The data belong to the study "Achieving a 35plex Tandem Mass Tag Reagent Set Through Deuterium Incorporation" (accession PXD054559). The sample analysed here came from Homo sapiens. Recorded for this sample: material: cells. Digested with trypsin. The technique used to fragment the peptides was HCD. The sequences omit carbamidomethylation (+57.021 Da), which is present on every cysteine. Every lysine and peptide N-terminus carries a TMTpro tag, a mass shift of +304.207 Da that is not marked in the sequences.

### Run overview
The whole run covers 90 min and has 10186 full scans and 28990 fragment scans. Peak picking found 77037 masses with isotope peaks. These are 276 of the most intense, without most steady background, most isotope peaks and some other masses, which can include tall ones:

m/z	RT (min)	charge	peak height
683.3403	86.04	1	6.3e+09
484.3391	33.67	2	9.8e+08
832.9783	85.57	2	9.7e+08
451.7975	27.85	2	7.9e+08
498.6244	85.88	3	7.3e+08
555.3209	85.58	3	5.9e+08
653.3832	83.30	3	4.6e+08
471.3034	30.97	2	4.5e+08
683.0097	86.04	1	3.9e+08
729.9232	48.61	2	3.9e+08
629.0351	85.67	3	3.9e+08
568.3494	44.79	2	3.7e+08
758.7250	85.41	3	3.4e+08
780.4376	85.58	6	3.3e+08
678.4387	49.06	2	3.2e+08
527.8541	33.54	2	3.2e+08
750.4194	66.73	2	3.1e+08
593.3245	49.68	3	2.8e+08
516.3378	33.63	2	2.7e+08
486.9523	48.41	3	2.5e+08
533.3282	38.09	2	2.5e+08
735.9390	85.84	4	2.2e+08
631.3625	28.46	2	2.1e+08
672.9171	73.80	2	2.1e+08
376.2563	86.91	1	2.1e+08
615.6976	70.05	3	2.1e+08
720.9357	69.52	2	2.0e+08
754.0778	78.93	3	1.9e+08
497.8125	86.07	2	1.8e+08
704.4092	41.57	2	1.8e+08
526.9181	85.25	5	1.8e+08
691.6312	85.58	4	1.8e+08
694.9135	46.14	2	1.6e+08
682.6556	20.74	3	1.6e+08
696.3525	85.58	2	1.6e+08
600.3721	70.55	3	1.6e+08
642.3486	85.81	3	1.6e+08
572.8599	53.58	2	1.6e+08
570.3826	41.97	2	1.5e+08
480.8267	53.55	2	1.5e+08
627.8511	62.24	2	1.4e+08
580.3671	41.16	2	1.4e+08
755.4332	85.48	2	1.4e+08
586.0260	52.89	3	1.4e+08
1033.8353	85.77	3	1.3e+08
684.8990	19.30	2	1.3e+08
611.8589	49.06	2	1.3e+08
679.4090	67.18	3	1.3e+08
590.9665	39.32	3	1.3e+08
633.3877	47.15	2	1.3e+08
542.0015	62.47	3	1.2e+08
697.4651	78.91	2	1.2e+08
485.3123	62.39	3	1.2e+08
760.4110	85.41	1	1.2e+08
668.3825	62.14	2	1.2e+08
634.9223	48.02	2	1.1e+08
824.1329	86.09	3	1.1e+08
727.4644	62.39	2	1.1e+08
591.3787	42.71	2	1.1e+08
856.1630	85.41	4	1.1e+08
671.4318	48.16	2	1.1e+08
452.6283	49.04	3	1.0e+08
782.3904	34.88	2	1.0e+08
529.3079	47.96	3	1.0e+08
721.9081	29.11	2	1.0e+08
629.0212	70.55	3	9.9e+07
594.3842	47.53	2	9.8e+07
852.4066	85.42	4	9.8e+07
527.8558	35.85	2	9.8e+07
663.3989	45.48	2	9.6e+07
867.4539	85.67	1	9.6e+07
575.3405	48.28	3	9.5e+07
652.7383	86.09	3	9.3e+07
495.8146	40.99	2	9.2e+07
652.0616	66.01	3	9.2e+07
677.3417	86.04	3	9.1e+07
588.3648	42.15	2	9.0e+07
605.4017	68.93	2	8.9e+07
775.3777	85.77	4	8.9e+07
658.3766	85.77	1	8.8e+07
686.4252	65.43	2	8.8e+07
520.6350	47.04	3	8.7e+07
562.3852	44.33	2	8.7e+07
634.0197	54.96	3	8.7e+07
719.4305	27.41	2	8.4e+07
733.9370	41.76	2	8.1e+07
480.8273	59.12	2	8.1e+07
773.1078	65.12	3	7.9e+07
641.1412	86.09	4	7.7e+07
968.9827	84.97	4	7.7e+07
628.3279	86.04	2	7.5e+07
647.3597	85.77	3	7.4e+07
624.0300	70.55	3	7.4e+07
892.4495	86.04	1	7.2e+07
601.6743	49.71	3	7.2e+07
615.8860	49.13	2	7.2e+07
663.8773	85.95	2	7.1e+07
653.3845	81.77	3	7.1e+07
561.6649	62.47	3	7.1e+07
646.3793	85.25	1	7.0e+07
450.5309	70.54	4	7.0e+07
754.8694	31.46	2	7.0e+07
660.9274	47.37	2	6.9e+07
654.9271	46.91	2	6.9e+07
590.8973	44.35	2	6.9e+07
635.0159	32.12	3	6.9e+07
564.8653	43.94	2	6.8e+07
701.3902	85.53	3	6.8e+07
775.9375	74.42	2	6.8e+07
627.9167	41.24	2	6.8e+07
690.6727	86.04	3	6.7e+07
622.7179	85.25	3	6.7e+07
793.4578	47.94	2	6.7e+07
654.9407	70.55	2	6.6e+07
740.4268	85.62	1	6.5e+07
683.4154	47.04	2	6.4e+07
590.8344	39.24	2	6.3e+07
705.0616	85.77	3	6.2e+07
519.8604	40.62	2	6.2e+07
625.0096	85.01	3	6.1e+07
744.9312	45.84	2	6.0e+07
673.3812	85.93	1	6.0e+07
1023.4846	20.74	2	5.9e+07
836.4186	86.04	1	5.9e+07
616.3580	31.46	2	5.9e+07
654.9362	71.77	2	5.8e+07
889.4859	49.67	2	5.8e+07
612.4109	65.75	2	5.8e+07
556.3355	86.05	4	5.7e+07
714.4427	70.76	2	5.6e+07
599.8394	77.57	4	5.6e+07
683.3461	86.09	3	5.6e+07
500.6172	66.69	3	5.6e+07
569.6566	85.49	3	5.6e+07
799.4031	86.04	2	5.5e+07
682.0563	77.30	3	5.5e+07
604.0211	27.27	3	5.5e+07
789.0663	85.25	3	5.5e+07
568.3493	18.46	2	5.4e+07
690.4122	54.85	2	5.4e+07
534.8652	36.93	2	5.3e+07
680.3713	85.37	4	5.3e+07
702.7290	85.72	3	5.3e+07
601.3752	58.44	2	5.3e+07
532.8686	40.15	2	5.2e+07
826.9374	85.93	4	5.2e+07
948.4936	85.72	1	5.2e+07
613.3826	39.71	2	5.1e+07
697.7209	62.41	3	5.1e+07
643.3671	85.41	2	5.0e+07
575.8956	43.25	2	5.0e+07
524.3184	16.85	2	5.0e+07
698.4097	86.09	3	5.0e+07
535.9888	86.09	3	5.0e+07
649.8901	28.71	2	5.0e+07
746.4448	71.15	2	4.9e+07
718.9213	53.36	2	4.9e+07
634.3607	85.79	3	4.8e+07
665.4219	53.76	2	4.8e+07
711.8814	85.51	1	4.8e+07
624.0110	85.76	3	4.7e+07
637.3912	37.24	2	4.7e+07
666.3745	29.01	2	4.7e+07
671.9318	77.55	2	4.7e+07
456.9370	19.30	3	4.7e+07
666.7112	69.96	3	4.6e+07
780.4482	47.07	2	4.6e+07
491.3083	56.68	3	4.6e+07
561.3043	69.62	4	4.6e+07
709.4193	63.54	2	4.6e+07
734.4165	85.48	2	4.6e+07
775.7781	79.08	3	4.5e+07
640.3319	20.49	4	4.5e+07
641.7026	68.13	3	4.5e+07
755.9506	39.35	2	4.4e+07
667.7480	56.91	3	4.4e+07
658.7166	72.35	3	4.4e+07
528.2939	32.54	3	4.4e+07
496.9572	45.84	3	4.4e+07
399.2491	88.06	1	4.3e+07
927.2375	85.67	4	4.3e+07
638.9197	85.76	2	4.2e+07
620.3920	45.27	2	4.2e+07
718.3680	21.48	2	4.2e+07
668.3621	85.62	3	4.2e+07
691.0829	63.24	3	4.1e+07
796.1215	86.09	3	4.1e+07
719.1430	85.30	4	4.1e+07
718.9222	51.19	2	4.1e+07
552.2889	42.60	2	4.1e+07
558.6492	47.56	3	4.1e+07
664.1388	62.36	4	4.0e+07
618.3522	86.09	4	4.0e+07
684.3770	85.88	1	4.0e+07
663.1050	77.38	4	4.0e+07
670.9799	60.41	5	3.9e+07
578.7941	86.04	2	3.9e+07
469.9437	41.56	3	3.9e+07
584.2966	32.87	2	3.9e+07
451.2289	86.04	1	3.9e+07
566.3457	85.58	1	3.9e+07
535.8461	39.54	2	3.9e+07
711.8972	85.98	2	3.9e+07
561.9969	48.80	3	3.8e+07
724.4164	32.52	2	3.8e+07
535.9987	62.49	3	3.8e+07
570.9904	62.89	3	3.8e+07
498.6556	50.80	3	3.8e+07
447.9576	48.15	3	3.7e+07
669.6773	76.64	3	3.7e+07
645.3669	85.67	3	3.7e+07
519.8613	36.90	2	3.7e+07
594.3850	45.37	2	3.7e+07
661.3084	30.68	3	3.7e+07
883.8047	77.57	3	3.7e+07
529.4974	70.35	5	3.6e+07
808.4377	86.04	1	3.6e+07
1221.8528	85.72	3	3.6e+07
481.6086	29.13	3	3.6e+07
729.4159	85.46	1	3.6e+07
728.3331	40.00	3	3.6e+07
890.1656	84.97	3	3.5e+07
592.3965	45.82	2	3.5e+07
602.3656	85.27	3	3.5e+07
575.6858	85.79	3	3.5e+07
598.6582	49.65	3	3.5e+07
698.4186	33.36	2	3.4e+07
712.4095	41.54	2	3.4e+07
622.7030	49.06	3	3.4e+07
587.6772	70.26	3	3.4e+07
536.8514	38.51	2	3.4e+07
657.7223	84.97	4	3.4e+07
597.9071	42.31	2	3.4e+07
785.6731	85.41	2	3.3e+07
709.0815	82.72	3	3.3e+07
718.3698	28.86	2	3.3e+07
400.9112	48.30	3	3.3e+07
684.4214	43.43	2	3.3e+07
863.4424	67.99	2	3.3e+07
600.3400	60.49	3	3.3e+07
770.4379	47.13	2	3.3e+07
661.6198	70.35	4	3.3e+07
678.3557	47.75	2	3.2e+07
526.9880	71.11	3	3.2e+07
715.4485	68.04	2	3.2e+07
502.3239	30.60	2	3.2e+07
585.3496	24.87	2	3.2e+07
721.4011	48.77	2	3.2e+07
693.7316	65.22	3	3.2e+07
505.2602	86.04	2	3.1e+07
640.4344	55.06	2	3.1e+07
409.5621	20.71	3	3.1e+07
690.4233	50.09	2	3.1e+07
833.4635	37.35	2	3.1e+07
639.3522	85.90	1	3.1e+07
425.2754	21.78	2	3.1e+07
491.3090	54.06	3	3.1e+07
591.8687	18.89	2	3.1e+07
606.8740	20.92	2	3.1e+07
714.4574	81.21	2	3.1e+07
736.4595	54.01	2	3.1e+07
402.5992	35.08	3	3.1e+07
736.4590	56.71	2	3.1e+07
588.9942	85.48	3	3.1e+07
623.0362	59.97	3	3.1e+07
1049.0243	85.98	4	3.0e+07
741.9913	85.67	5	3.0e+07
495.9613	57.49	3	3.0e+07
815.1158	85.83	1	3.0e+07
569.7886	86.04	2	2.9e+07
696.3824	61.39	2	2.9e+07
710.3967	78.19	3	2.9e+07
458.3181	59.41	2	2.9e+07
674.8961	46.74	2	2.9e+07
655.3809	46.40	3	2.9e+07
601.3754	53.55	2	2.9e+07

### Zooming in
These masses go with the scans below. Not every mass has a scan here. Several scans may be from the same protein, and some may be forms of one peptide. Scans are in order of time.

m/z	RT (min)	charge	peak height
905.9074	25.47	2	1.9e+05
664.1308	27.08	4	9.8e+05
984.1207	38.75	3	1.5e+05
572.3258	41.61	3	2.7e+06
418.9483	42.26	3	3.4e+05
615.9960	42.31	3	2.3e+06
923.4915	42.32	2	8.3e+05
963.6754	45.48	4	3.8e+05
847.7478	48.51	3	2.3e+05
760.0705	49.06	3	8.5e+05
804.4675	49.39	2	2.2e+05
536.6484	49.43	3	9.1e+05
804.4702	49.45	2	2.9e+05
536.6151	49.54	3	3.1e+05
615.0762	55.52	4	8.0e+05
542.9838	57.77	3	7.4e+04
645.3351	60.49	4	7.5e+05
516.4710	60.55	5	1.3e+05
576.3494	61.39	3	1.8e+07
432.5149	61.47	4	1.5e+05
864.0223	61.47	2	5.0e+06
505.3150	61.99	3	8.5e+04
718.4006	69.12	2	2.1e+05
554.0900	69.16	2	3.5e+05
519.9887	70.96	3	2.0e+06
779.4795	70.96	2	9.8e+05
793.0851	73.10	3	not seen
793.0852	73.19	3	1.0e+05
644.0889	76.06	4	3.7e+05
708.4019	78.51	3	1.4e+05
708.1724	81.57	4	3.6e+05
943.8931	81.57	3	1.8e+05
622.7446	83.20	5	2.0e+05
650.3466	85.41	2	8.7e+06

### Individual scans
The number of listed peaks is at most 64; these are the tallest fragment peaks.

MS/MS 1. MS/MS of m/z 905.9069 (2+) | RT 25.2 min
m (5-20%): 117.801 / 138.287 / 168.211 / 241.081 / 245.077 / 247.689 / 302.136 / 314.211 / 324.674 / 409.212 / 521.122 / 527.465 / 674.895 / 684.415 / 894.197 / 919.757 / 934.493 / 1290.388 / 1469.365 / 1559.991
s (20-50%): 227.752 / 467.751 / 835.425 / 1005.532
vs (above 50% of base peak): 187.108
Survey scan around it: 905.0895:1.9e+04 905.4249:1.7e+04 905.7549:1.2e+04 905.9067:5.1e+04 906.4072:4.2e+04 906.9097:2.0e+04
Annotated peaks: 187.108 -> y2 | 302.136 -> y3 | 835.425 -> b5 | 934.493 -> b6 | 1005.532 -> b7 | 245.077 -> internal-DE
Sequence: NTNSNVAMDEEDPA
Confidence: very likely, 90%
Protein: DNA-directed RNA polymerase III subunit RPC9 (CRCP, O75575)

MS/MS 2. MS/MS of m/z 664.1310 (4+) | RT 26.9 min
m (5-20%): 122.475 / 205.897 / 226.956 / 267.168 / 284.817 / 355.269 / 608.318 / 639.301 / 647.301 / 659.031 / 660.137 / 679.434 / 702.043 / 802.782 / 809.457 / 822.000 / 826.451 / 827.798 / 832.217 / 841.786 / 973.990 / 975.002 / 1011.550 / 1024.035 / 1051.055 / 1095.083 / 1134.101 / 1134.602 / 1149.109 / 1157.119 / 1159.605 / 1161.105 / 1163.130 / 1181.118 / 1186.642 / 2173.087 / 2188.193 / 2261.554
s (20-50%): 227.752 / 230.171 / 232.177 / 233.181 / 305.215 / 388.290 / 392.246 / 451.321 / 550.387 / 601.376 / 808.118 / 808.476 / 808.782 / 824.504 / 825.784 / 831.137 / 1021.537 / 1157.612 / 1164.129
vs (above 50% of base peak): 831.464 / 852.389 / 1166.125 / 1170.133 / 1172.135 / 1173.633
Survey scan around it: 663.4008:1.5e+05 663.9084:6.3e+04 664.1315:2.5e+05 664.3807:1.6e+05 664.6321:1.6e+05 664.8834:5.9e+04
Annotated peaks: 451.321 -> y1 | 550.387 -> y2 | 679.434 -> y3 | 808.476 -> y4 | 601.376 -> y7(3+) | 392.246 -> b1 | 608.318 -> b3 | 852.389 -> b5 | 659.031 -> b9(3+) | 702.043 -> b10(3+) | 305.215 -> cleaved tag
Sequence: SSEEDKKEEEVK
Confidence: near certain, 99%
Protein: General vesicular transport factor p115 (USO1, O60763)

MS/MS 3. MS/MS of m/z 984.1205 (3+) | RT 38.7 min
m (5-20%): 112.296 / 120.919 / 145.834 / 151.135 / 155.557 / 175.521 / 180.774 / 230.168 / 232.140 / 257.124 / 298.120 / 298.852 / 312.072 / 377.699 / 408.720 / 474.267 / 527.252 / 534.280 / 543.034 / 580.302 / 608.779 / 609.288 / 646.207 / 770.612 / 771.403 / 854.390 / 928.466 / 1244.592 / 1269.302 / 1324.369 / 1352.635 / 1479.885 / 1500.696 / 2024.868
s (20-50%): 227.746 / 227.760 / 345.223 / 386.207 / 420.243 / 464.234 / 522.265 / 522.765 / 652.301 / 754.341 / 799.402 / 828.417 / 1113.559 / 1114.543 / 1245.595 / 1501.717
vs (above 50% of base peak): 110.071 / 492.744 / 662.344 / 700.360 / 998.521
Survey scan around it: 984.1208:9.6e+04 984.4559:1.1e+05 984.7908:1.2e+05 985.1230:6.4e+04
Annotated peaks: 232.140 -> y2 | 345.223 -> y3 | 474.267 -> y4 | 700.360 -> y6 | 828.417 -> y7 | 998.521 -> y9 | 1113.559 -> y10 | 1244.592 -> y11 | 1500.696 -> y14 | 420.243 -> b1 | 534.280 -> b2 | 662.344 -> b3 | 799.402 -> b4 | 464.234 -> b5(2+) | 492.744 -> b6(2+) | 754.341 -> b11(2+) | 527.252 -> b7-H2O(2+) | 608.779 -> b8-H2O(2+) | 609.288 -> b8-NH3(2+) | 652.301 -> b9-H2O(2+) | 771.403 -> a4 | 257.124 -> internal-GAQ | 110.071 -> immonium H | 1245.595 -> y11 iso1
Sequence: DNQHQGSYSEGAQMN[+0.9840]GIQPEEIGR
Confidence: near certain, 99%
Protein: General vesicular transport factor p115 (USO1, O60763)

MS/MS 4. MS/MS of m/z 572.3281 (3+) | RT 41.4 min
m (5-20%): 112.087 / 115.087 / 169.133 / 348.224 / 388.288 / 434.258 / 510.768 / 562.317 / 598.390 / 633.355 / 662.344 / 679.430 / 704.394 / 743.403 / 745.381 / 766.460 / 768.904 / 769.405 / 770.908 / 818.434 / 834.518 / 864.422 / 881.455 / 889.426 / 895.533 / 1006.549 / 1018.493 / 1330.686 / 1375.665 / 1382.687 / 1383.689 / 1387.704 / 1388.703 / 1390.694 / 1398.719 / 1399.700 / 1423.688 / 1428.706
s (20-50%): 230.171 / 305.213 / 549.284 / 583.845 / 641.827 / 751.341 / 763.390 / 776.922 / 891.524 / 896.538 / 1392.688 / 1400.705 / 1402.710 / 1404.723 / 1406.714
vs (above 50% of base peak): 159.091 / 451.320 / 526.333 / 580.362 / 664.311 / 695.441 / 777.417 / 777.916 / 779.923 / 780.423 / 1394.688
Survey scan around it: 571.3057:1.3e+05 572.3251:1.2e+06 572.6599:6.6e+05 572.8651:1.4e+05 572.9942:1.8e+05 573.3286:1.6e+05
Annotated peaks: 451.320 -> y1 | 598.390 -> y2 | 695.441 -> y3 | 348.224 -> y3(2+) | 526.333 -> y6(2+) | 583.845 -> y7(2+) | 434.258 -> b1 | 549.284 -> b2 | 664.311 -> b3 | 751.341 -> b4 | 864.422 -> b5 | 510.768 -> b6(2+) | 834.518 -> y4-NH3 | 112.087 -> immonium R-NH3 | 305.213 -> cleaved tag
Sequence: EDDSIRPFK
Confidence: near certain, 99%
Protein: Epoxide hydrolase 1 (EPHX1, P07099)

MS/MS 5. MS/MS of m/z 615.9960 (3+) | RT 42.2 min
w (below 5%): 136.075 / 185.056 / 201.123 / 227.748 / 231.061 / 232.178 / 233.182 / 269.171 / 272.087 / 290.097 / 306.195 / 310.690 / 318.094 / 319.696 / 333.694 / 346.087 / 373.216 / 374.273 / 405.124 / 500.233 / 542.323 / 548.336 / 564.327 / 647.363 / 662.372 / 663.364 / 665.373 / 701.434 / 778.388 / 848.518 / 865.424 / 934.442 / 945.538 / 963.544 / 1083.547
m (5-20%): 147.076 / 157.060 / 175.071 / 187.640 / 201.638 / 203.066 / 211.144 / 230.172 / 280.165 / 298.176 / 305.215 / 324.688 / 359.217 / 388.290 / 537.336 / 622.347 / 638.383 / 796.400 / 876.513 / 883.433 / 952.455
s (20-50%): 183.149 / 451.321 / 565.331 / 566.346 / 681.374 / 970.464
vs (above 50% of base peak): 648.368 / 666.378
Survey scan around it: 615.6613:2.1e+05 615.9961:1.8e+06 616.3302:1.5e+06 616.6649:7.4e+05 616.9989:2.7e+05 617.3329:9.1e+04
Annotated peaks: 451.321 -> y1 | 566.346 -> y2 | 681.374 -> y3 | 796.400 -> y4 | 883.433 -> y5 | 970.464 -> y6 | 1083.547 -> y7 | 565.331 -> b2 | 666.378 -> b3 | 876.513 -> b5 | 963.544 -> b6 | 548.336 -> y2-H2O | 663.364 -> y3-H2O | 778.388 -> y4-H2O | 865.424 -> y5-H2O | 952.455 -> y6-H2O | 648.368 -> b3-H2O | 945.538 -> b6-H2O | 374.273 -> a1 | 537.336 -> a2 | 638.383 -> a3 | 848.518 -> a5 | 147.076 -> internal-SS-CO | 157.060 -> internal-SS-H2O | 175.071 -> internal-SS | 183.149 -> internal-PI-CO | 185.056 -> internal-SD-H2O | 201.123 -> internal-IS | 203.066 -> internal-SD | 211.144 -> internal-PI | 231.061 -> internal-DD | 272.087 -> internal-SSD-H2O | 280.165 -> internal-PIS-H2O | 290.097 -> internal-SSD | 298.176 -> internal-PIS | 318.094 -> internal-SDD | 346.087 -> internal-DDD | 405.124 -> internal-SSDD | 500.233 -> internal-PISSD | 136.075 -> immonium Y | 305.215 -> cleaved tag
Sequence: PYTPISSDDDK
Confidence: near certain, 99%
Protein: NADH-cytochrome b5 reductase 3 (CYB5R3, P00387)

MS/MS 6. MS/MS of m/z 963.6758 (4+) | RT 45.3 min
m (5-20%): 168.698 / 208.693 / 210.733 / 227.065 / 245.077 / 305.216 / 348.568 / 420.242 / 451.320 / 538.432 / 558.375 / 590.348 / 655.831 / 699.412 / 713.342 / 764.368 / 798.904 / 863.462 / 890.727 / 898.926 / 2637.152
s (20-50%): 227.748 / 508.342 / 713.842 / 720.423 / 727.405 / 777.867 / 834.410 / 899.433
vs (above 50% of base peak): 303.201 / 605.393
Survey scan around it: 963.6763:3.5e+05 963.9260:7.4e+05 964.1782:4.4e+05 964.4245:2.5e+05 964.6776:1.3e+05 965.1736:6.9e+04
Annotated peaks: 451.320 -> y1 | 508.342 -> y2 | 605.393 -> y3 | 303.201 -> y3(2+) | 720.423 -> y4 | 420.242 -> b1 | 590.348 -> b3 | 727.405 -> b4 | 655.831 -> b9(2+) | 713.342 -> b10(2+) | 777.867 -> b11(2+) | 834.410 -> b12(2+) | 898.926 -> b13(2+) | 699.412 -> a4 | 227.065 -> internal-ED-H2O | 245.077 -> internal-ED | 305.216 -> cleaved tag | 899.433 -> b13(2+) iso1
Sequence: DLGHPVEEEDELESGDQEDEDDESEDPGK
Confidence: very likely, 90%
Protein: General vesicular transport factor p115 (USO1, O60763)

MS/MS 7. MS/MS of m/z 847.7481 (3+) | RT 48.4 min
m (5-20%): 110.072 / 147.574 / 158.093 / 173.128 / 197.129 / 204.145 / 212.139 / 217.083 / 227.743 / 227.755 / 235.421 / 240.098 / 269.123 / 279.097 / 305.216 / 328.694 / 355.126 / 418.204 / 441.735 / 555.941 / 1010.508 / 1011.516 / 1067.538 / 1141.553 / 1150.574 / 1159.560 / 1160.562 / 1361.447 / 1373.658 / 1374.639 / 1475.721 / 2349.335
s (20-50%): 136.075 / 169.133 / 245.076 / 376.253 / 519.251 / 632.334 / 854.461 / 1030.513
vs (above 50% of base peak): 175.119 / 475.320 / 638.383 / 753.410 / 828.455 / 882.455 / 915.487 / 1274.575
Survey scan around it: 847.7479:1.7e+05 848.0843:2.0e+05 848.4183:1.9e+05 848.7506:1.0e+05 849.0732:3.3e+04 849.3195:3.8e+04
Annotated peaks: 175.119 -> y1 | 418.204 -> y3 | 519.251 -> y4 | 632.334 -> y5 | 828.455 -> y7 | 915.487 -> y8 | 1030.513 -> y9 | 1159.560 -> y10 | 1274.575 -> y11 | 1373.658 -> y12 | 376.253 -> b1 | 475.320 -> b2 | 638.383 -> b3 | 753.410 -> b4 | 882.455 -> b5 | 1010.508 -> b6 | 1067.538 -> b7 | 158.093 -> y1-NH3 | 1141.553 -> y10-H2O | 1150.574 -> b8-H2O | 854.461 -> a5 | 169.133 -> internal-PV-CO | 197.129 -> internal-PV | 217.083 -> internal-DE-CO | 245.076 -> internal-DE | 279.097 -> internal-YD | 136.075 -> immonium Y | 305.216 -> cleaved tag | 1011.516 -> b6 iso1 | 1160.562 -> y10 iso1
Sequence: AVYDEQGTVDEDSPVLTQDR
Confidence: near certain, 99%
Protein: DnaJ homolog subfamily C member 9 (DNAJC9, Q8WXX5)

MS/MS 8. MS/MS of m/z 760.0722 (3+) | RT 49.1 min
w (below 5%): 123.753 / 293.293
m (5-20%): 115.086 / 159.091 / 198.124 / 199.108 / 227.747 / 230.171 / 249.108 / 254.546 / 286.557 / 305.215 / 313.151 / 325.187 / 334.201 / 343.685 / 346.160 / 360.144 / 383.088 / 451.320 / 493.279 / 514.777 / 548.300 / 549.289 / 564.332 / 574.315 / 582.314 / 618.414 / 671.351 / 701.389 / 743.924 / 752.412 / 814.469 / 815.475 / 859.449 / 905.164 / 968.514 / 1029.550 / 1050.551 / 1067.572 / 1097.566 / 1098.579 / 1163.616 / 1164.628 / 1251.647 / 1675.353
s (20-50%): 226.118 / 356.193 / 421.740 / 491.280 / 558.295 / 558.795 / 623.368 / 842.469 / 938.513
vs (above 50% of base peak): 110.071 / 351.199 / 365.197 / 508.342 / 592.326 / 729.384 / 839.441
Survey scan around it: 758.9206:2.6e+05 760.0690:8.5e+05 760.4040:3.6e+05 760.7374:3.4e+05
Annotated peaks: 451.320 -> y1 | 508.342 -> y2 | 623.368 -> y3 | 752.412 -> y4 | 839.441 -> y5 | 938.513 -> y6 | 1163.616 -> y8 | 582.314 -> y8(2+) | 491.280 -> b2 | 592.326 -> b3 | 729.384 -> b4 | 365.197 -> b4(2+) | 842.469 -> b5 | 421.740 -> b5(2+) | 514.777 -> b6(2+) | 558.295 -> b7(2+) | 574.315 -> b3-H2O | 356.193 -> b4-H2O(2+) | 1097.566 -> b7-H2O | 549.289 -> b7-H2O(2+) | 564.332 -> a3 | 701.389 -> a4 | 814.469 -> a5 | 198.124 -> internal-PQ-CO | 226.118 -> internal-PQ | 313.151 -> internal-SPQ | 325.187 -> internal-PQV | 110.071 -> immonium H | 159.091 -> immonium W | 305.215 -> cleaved tag | 558.795 -> b7(2+) iso1 | 1164.628 -> y8 iso1
Sequence: GETHLWSPQVSEDGK
Confidence: near certain, 99%
Protein: Isoform 2 of PDZ and LIM domain protein 3 (PDLIM3, Q53GG5-2) (or a close relative)

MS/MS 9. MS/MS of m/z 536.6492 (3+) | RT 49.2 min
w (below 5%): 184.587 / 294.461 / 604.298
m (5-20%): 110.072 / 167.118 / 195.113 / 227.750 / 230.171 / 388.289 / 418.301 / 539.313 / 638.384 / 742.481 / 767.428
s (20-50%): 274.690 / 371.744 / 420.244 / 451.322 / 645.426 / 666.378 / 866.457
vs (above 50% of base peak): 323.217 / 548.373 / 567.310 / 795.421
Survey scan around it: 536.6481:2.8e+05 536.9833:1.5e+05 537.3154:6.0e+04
Annotated peaks: 451.322 -> y1 | 548.373 -> y2 | 274.690 -> y2(2+) | 645.426 -> y3 | 323.217 -> y3(2+) | 742.481 -> y4 | 371.744 -> y4(2+) | 420.244 -> b1 | 567.310 -> b2 | 666.378 -> b3 | 795.421 -> b4 | 866.457 -> b5 | 539.313 -> a2 | 638.384 -> a3 | 767.428 -> a4 | 167.118 -> internal-PP-CO | 195.113 -> internal-PP
Sequence: DFVEAPPPK
Confidence: near certain, 99%
Protein: La-related protein 1 (LARP1, Q6PKG0)

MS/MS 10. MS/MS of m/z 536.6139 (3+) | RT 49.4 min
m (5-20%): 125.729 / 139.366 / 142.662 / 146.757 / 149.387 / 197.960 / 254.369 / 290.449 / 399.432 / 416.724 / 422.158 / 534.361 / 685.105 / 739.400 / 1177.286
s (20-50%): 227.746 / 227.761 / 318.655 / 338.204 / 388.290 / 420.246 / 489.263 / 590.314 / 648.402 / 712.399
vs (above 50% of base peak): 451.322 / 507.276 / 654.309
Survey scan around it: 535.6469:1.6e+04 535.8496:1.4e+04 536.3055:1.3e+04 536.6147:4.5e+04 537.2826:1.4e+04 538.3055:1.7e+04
Annotated peaks: 451.322 -> y1 | 712.399 -> y3 | 420.246 -> b1 | 507.276 -> b2 | 654.309 -> b3 | 534.361 -> y2-CH4SO | 648.402 -> y3-CH4SO | 489.263 -> b2-H2O | 590.314 -> b3-CH4SO
Sequence: DSM[+15.9949]IENM[+15.9949]K
Confidence: near certain, 98%
Protein: General vesicular transport factor p115 (USO1, O60763)

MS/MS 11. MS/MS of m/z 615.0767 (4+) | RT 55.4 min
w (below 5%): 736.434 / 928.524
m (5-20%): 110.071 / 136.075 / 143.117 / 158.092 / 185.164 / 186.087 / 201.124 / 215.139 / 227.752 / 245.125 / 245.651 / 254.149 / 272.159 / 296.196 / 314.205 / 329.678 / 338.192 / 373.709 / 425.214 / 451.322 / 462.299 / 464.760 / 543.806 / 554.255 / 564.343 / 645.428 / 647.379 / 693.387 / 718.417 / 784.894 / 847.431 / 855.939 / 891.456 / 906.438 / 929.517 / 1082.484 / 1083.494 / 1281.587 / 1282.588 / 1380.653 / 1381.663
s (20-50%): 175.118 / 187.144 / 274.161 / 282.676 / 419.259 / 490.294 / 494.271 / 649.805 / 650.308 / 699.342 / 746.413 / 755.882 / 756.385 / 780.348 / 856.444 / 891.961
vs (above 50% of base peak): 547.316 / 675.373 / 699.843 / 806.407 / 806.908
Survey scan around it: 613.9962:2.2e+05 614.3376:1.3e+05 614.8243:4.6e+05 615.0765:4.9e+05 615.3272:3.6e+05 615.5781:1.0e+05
Annotated peaks: 175.118 -> y1 | 425.214 -> y3 | 554.255 -> y4 | 780.348 -> y6 | 649.805 -> y10(2+) | 699.342 -> y11(2+) | 755.882 -> y12(2+) | 806.407 -> y13(2+) | 855.939 -> y14(2+) | 891.456 -> y15(2+) | 419.259 -> b1 | 490.294 -> b2 | 547.316 -> b3 | 675.373 -> b4 | 746.413 -> b5 | 158.092 -> y1-NH3 | 245.125 -> y2-NH3 | 1082.484 -> y8-NH3 | 1281.587 -> y10-NH3 | 1380.653 -> y11-NH3 | 847.431 -> y14-NH3(2+) | 928.524 -> b7-H2O | 462.299 -> a2 | 647.379 -> a4 | 718.417 -> a5 | 186.087 -> internal-GQ | 187.144 -> internal-TI-CO | 201.124 -> internal-VT | 215.139 -> internal-TI | 254.149 -> internal-AVT-H2O | 272.159 -> internal-AVT | 296.196 -> internal-VTI-H2O | 314.205 -> internal-VTI | 136.075 -> immonium Y | 650.308 -> y10(2+) iso1 | 699.843 -> y11(2+) iso1 | 756.385 -> y12(2+) iso1 | 806.908 -> y13(2+) iso1 | 856.444 -> y14(2+) iso1 | 891.961 -> y15(2+) iso1 | 1083.494 -> y8-NH3 iso1 | 1282.588 -> y10-NH3 iso1 | 1381.663 -> y11-NH3 iso1
Sequence: NAGQAVTIVAQYRPEEYSR via the M+1 peak
Confidence: near certain, 99%
Protein: Disks large homolog 1 (DLG1, Q12959)

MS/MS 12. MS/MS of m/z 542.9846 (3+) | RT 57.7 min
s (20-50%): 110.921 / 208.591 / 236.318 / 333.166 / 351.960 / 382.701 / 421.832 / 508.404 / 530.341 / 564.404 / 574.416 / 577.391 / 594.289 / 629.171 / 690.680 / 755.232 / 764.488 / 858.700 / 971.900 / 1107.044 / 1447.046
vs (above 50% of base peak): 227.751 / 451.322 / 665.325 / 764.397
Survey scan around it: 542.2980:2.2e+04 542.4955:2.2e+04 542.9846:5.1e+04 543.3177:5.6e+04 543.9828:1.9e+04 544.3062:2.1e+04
Annotated peaks: 451.322 -> y1 | 564.404 -> y2 | 764.488 -> y4 | 594.289 -> b2 | 665.325 -> b3 | 764.397 -> b4
Sequence: CEAVVAELK
Confidence: near certain, 99%
Protein: Centrosomal protein of 131 kDa (CEP131, Q9UPN4)

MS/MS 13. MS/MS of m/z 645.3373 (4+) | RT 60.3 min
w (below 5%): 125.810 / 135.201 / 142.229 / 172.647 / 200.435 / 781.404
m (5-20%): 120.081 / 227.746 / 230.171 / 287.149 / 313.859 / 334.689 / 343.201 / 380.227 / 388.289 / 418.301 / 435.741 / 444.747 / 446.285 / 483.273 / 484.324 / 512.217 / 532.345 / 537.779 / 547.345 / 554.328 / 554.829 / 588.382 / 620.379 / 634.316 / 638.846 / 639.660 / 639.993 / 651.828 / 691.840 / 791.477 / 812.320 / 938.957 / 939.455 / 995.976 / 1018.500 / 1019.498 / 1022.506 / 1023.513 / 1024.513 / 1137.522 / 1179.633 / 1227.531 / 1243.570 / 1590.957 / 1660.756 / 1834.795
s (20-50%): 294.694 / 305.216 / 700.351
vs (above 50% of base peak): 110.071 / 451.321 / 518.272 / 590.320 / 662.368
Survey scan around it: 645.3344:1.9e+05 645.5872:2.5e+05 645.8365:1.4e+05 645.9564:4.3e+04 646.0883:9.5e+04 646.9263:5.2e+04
Annotated peaks: 451.321 -> y1 | 588.382 -> y2 | 294.694 -> y2(2+) | 380.227 -> y4(2+) | 444.747 -> y5(2+) | 537.779 -> y7(2+) | 651.828 -> y9(2+) | 700.351 -> y10(2+) | 639.660 -> y14(3+) | 418.301 -> b1 | 547.345 -> b2 | 662.368 -> b3 | 483.273 -> b5(2+) | 1179.633 -> b7 | 590.320 -> b7(2+) | 638.846 -> b8(2+) | 781.404 -> b11(2+) | 938.957 -> b14(2+) | 995.976 -> b15(2+) | 343.201 -> y3-NH3(2+) | 435.741 -> y5-H2O(2+) | 691.840 -> y10-NH3(2+) | 512.217 -> internal-PPMGE | 518.272 -> internal-DFRV | 110.071 -> immonium H | 120.081 -> immonium F | 305.216 -> cleaved tag | 639.993 -> y14(3+) iso1 | 939.455 -> b14(2+) iso1
Sequence: LEDFRVDPPMGEEGNHK
Confidence: near certain, 99%
Protein: La-related protein 1 (LARP1, Q6PKG0)

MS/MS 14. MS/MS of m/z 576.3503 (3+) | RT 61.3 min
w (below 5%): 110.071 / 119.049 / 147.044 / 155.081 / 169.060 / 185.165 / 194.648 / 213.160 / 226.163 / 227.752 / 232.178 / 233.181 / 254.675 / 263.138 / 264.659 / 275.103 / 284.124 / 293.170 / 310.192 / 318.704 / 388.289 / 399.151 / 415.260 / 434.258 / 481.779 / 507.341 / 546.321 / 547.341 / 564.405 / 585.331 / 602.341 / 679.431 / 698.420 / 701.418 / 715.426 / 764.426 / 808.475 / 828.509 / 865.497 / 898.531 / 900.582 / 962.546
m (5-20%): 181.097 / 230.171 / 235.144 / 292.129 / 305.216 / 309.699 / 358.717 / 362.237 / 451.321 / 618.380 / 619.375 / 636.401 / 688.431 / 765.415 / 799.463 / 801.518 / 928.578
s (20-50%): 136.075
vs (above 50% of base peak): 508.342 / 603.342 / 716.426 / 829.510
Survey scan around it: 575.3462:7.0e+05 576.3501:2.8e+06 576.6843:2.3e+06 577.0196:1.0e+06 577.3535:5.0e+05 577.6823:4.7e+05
Annotated peaks: 451.321 -> y1 | 226.163 -> y1(2+) | 508.342 -> y2 | 254.675 -> y2(2+) | 636.401 -> y3 | 318.704 -> y3(2+) | 799.463 -> y4 | 898.531 -> y5 | 362.237 -> b1 | 546.321 -> b3 | 603.342 -> b4 | 716.426 -> b5 | 829.510 -> b6 | 928.578 -> b7 | 619.375 -> y3-NH3 | 310.192 -> y3-NH3(2+) | 585.331 -> b4-H2O | 698.420 -> b5-H2O | 688.431 -> a5 | 801.518 -> a6 | 900.582 -> a7 | 185.165 -> internal-LV-CO | 213.160 -> internal-LV | 235.144 -> internal-VY-CO | 263.138 -> internal-VY | 292.129 -> internal-YQ | 136.075 -> immonium Y | 305.216 -> cleaved tag
Sequence: GPSGLLVYQGK
Confidence: near certain, 99%
Protein: NADH-cytochrome b5 reductase 3 (CYB5R3, P00387)
Likely co-fragmented peptide: ELAM[+15.9949]PGEDLK/3 at m/z 576.32, with 547.341 -> b2 | 564.405 -> y2 | 618.380 -> b3 | 679.431 -> y3 | 765.415 -> b4 | 808.475 -> y4 | 865.497 -> y5 | 962.546 -> y6

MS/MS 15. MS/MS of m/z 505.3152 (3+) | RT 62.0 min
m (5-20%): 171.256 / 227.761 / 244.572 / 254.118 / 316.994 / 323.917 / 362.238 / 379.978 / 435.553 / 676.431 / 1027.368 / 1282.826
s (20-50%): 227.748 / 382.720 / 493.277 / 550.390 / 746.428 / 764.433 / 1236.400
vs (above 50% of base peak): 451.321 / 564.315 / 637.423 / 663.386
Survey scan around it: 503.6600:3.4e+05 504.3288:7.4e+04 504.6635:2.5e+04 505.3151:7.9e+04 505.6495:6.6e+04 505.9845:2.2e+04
Annotated peaks: 451.321 -> y1 | 550.390 -> y2 | 637.423 -> y3 | 362.238 -> b1 | 493.277 -> b2 | 564.315 -> b3 | 663.386 -> b4 | 764.433 -> b5 | 746.428 -> b5-H2O
Sequence: GMAVTISVK
Confidence: near certain, 99%
Protein: Interleukin-18 (IL18, Q14116)

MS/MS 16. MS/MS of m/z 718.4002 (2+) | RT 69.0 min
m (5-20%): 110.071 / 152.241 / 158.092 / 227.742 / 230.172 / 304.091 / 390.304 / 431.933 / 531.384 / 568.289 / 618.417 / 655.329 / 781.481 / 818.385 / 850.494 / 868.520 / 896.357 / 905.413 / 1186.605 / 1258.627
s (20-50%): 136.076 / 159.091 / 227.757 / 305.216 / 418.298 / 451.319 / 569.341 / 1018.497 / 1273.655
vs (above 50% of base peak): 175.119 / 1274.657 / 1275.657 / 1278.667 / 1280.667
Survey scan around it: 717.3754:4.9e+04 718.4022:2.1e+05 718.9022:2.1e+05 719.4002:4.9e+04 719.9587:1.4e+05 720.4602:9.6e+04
Annotated peaks: 175.119 -> y1 | 568.289 -> y4 | 655.329 -> y5 | 818.385 -> y6 | 905.413 -> y7 | 1018.497 -> y8 | 418.298 -> b1 | 531.384 -> b2 | 618.417 -> b3 | 781.481 -> b4 | 868.520 -> b5 | 158.092 -> y1-NH3 | 850.494 -> b5-H2O | 390.304 -> a1 | 136.076 -> immonium Y | 305.216 -> cleaved tag
Sequence: LISYSYMVR
Confidence: near certain, 99%
Protein: Epoxide hydrolase 1 (EPHX1, P07099)

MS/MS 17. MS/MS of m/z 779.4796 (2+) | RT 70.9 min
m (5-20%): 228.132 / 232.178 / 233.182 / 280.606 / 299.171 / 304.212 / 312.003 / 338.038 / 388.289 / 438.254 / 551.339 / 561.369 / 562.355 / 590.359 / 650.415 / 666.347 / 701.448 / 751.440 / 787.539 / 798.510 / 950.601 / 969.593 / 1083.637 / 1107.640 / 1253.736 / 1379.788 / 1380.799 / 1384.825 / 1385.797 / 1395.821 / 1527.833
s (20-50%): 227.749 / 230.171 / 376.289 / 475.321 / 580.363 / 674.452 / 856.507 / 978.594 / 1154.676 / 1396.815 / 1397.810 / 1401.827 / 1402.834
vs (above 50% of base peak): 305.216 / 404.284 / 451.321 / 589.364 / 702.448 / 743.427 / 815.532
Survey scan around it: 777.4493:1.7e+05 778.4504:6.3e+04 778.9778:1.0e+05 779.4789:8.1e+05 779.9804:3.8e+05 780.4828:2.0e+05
Annotated peaks: 451.321 -> y1 | 580.363 -> y2 | 743.427 -> y3 | 856.507 -> y4 | 969.593 -> y5 | 1083.637 -> y6 | 1154.676 -> y7 | 404.284 -> b1 | 475.321 -> b2 | 589.364 -> b3 | 702.448 -> b4 | 815.532 -> b5 | 978.594 -> b6 | 1107.640 -> b7 | 562.355 -> y2-H2O | 798.510 -> b5-NH3 | 376.289 -> a1 | 561.369 -> a3 | 674.452 -> a4 | 787.539 -> a5 | 950.601 -> a6 | 228.132 -> internal-NL | 299.171 -> internal-ANL | 305.216 -> cleaved tag
Sequence: VANLLYEK
Confidence: near certain, 99%
Protein: Proteasome subunit beta type-3 (PSMB3, P49720)

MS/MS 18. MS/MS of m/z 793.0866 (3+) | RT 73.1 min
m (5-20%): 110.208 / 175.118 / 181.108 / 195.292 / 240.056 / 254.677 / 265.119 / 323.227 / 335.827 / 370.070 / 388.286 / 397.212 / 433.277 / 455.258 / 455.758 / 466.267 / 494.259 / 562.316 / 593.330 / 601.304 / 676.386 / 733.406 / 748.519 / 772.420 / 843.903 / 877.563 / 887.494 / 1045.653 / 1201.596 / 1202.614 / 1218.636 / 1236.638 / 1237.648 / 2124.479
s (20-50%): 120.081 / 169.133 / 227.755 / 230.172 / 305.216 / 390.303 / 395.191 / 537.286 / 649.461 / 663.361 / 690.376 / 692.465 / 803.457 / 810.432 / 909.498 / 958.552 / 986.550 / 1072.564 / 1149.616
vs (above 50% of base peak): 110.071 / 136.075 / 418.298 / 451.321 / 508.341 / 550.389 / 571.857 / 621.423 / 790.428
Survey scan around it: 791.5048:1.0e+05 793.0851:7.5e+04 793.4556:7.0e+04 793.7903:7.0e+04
Annotated peaks: 451.321 -> y1 | 508.341 -> y2 | 254.677 -> y2(2+) | 621.423 -> y3 | 692.465 -> y4 | 433.277 -> b1 | 562.316 -> b2 | 663.361 -> b3 | 810.432 -> b4 | 909.498 -> b5 | 1072.564 -> b6 | 1201.596 -> b7 | 110.071 -> immonium H | 120.081 -> immonium F | 136.075 -> immonium Y | 305.216 -> cleaved tag
Sequence: QETFVYEMESHAIGK
Confidence: near certain, 99%
Protein: snRNA-activating protein complex subunit 3 (SNAPC3, Q92966)

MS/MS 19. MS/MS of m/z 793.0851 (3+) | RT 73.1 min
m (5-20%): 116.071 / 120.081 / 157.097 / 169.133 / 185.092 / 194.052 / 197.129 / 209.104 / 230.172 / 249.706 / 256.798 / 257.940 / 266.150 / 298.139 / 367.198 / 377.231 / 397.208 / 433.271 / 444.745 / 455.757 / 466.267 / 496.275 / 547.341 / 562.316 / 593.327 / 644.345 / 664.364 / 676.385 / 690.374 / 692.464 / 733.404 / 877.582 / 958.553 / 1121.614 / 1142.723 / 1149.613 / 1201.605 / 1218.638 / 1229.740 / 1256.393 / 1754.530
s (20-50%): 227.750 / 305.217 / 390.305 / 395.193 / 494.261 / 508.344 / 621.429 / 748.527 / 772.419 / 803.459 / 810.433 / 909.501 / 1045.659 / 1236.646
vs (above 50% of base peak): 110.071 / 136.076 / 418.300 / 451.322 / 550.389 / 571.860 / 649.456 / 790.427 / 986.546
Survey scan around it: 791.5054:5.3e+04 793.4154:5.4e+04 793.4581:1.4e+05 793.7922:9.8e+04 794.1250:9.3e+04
The same precursor as scan 18 and at about the same time. Recurring here: scan 18's b2, b4, b5, b7, y1, y2, y3 and y4.
Annotated peaks: 451.322 -> y1 | 508.344 -> y2 | 621.429 -> y3 | 692.464 -> y4 | 433.271 -> b1 | 562.316 -> b2 | 810.433 -> b4 | 909.501 -> b5 | 1201.605 -> b7 | 644.345 -> y9-H2O(2+) | 110.071 -> immonium H | 120.081 -> immonium F | 136.076 -> immonium Y | 305.217 -> cleaved tag
Sequence: QETFVYEMESHAIGK
Confidence: near certain, 99%
Protein: snRNA-activating protein complex subunit 3 (SNAPC3, Q92966)

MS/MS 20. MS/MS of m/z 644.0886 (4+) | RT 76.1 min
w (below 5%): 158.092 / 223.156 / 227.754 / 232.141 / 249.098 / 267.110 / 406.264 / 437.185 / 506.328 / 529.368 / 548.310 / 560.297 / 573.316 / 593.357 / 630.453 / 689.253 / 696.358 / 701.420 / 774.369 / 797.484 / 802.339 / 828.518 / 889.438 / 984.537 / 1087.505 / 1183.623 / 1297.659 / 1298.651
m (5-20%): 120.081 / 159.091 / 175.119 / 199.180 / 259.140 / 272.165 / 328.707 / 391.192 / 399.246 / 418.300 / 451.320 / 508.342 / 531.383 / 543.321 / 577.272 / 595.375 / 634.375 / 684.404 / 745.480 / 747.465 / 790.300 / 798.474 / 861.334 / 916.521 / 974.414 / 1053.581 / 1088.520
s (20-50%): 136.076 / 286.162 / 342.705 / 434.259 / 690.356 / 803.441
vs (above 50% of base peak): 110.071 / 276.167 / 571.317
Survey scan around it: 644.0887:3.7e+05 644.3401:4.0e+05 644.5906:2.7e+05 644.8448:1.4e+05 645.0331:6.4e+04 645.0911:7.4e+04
Annotated peaks: 175.119 -> y1 | 276.167 -> y2 | 391.192 -> y3 | 577.272 -> y4 | 690.356 -> y5 | 803.441 -> y6 | 916.521 -> y7 | 1053.581 -> y8 | 1297.659 -> y10 | 774.369 -> y12(2+) | 434.259 -> b1 | 571.317 -> b2 | 286.162 -> b2(2+) | 684.404 -> b3 | 342.705 -> b3(2+) | 797.484 -> b4 | 399.246 -> b4(2+) | 696.358 -> b10(2+) | 158.092 -> y1-NH3 | 259.140 -> y2-NH3 | 548.310 -> b8-H2O(2+) | 406.264 -> a1 | 543.321 -> a2 | 249.098 -> internal-EH-H2O | 267.110 -> internal-EH | 110.071 -> immonium H | 136.076 -> immonium Y | 159.091 -> immonium W | 1298.651 -> y10 iso1
Sequence: EHILATGSYDEHILLWDTR
Confidence: near certain, 99%
Protein: Diphthine methyltransferase (DPH7, Q9BTV6)

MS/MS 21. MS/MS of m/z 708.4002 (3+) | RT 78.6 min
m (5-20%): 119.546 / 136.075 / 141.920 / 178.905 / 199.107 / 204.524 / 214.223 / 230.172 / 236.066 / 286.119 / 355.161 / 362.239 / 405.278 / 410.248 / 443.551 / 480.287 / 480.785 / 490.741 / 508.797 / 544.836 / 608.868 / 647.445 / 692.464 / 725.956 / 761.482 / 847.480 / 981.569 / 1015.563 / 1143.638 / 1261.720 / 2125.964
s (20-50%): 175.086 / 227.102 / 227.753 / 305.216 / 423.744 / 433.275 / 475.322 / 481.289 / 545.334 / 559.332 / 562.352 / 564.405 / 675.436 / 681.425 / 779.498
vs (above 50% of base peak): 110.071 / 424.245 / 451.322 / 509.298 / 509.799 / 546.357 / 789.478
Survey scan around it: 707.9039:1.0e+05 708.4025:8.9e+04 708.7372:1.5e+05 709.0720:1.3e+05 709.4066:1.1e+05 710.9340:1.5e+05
Annotated peaks: -
Sequence: no peptide assigned

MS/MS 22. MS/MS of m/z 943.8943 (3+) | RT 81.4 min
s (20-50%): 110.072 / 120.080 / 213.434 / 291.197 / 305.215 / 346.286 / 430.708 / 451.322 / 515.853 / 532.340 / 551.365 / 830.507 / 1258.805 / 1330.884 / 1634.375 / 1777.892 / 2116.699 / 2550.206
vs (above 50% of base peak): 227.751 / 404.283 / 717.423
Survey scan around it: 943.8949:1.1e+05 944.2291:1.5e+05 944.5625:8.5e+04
Annotated peaks: 451.322 -> y1 | 515.853 -> y3(2+) | 551.365 -> y4(2+) | 404.283 -> b1 | 532.340 -> b2 | 717.423 -> b5 | 830.507 -> b6 | 120.080 -> immonium F | 305.215 -> cleaved tag
Sequence: VQGGALEDSQLVAGVAFKK
Confidence: very likely, 90%
Protein: T-complex protein 1 subunit eta (CCT7, Q99832)

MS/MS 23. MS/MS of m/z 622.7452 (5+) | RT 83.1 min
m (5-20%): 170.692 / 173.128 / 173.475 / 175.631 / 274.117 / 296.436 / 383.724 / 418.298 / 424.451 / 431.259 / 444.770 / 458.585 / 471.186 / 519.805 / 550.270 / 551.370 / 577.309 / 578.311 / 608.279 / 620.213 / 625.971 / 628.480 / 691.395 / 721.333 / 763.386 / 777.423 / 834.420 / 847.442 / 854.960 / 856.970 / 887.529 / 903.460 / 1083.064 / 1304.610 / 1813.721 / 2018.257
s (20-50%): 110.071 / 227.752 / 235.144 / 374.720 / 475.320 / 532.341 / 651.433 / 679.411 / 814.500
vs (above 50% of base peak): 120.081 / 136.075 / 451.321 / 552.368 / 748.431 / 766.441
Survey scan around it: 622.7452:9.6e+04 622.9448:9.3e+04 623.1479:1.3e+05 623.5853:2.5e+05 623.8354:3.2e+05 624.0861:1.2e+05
Annotated peaks: 451.321 -> y1 | 552.368 -> y2 | 651.433 -> y3 | 814.500 -> y4 | 475.320 -> b2 | 532.341 -> b3 | 679.411 -> b4 | 766.441 -> b5 | 856.970 -> b15(2+) | 748.431 -> b5-H2O | 1083.064 -> b20-H2O(2+) | 471.186 -> internal-PGDNS | 110.071 -> immonium H | 120.081 -> immonium F | 136.075 -> immonium Y
Sequence: GLGFSIAGGVGNQHIPGDNSIYVTK
Confidence: very likely, 90%
Protein: Disks large homolog 1 (DLG1, Q12959) (or a close relative)

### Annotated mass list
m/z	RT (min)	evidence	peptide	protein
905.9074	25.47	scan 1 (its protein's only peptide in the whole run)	NTNSNVAMDEEDPA	CRCP (rests on one peptide)
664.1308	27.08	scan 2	SSEEDKKEEEVK	USO1
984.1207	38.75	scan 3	DNQHQGSYSEGAQMN[+0.9840]GIQPEEIGR	USO1
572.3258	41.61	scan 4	EDDSIRPFK	EPHX1
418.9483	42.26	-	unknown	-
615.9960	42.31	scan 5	PYTPISSDDDK	CYB5R3
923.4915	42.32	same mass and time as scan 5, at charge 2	PYTPISSDDDK	CYB5R3
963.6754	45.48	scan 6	DLGHPVEEEDELESGDQEDEDDESEDPGK	USO1
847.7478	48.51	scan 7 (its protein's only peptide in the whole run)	AVYDEQGTVDEDSPVLTQDR	DNAJC9 (rests on one peptide)
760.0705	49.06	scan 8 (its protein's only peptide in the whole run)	GETHLWSPQVSEDGK	PDLIM3 (or a close relative) (rests on one peptide)
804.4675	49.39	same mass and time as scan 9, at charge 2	DFVEAPPPK	LARP1
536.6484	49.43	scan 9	DFVEAPPPK	LARP1
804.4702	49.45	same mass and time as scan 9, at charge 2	DFVEAPPPK	LARP1
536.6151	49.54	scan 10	DSM[+15.9949]IENM[+15.9949]K	USO1
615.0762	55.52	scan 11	NAGQAVTIVAQYRPEEYSR via the M+1 peak	DLG1
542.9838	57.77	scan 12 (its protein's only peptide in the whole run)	CEAVVAELK	CEP131 (rests on one peptide)
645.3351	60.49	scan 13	LEDFRVDPPMGEEGNHK	LARP1
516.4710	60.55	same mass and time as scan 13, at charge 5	LEDFRVDPPMGEEGNHK	LARP1
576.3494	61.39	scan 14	GPSGLLVYQGK	CYB5R3
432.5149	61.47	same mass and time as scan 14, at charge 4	GPSGLLVYQGK	CYB5R3
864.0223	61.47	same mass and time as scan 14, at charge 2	GPSGLLVYQGK	CYB5R3
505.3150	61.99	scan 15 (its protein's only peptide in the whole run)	GMAVTISVK	IL18 (rests on one peptide)
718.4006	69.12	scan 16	LISYSYMVR	EPHX1
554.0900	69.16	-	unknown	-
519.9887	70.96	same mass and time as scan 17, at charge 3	VANLLYEK	PSMB3
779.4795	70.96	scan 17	VANLLYEK	PSMB3
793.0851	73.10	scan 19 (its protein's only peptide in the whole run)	QETFVYEMESHAIGK	SNAPC3 (rests on one peptide)
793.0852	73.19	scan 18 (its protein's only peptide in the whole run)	QETFVYEMESHAIGK	SNAPC3 (rests on one peptide)
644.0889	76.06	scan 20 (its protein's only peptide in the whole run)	EHILATGSYDEHILLWDTR	DPH7 (rests on one peptide)
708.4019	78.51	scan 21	unknown	-
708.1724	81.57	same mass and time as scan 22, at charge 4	VQGGALEDSQLVAGVAFKK	CCT7
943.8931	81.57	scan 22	VQGGALEDSQLVAGVAFKK	CCT7
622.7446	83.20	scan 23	GLGFSIAGGVGNQHIPGDNSIYVTK	DLG1 (or a close relative)
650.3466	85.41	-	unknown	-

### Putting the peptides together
- Scans 2, 3, 6 and 10: 4 peptides of General vesicular transport factor p115 (USO1, O60763). These scans cover residues 631-642, 711-734, 757-764 and 929-957 of its 962 residues.
- Scans 4 and 16: 2 peptides of Epoxide hydrolase 1 (EPHX1, P07099). These scans cover residues 44-52 and 420-428 of its 455 residues.
- Scans 5 and 14: 2 peptides of NADH-cytochrome b5 reductase 3 (CYB5R3, P00387). These scans cover residues 93-103 and 144-154 of its 301 residues.
- Scans 9 and 13: 2 peptides of La-related protein 1 (LARP1, Q6PKG0). These scans cover residues 115-123 and 1021-1037 of its 1096 residues.
- Scans 11 and 23: 2 peptides of Disks large homolog 1 (DLG1, Q12959). These scans cover residues 328-352 and 534-552 of its 904 residues. 1 of the peptides could also come from a close relative.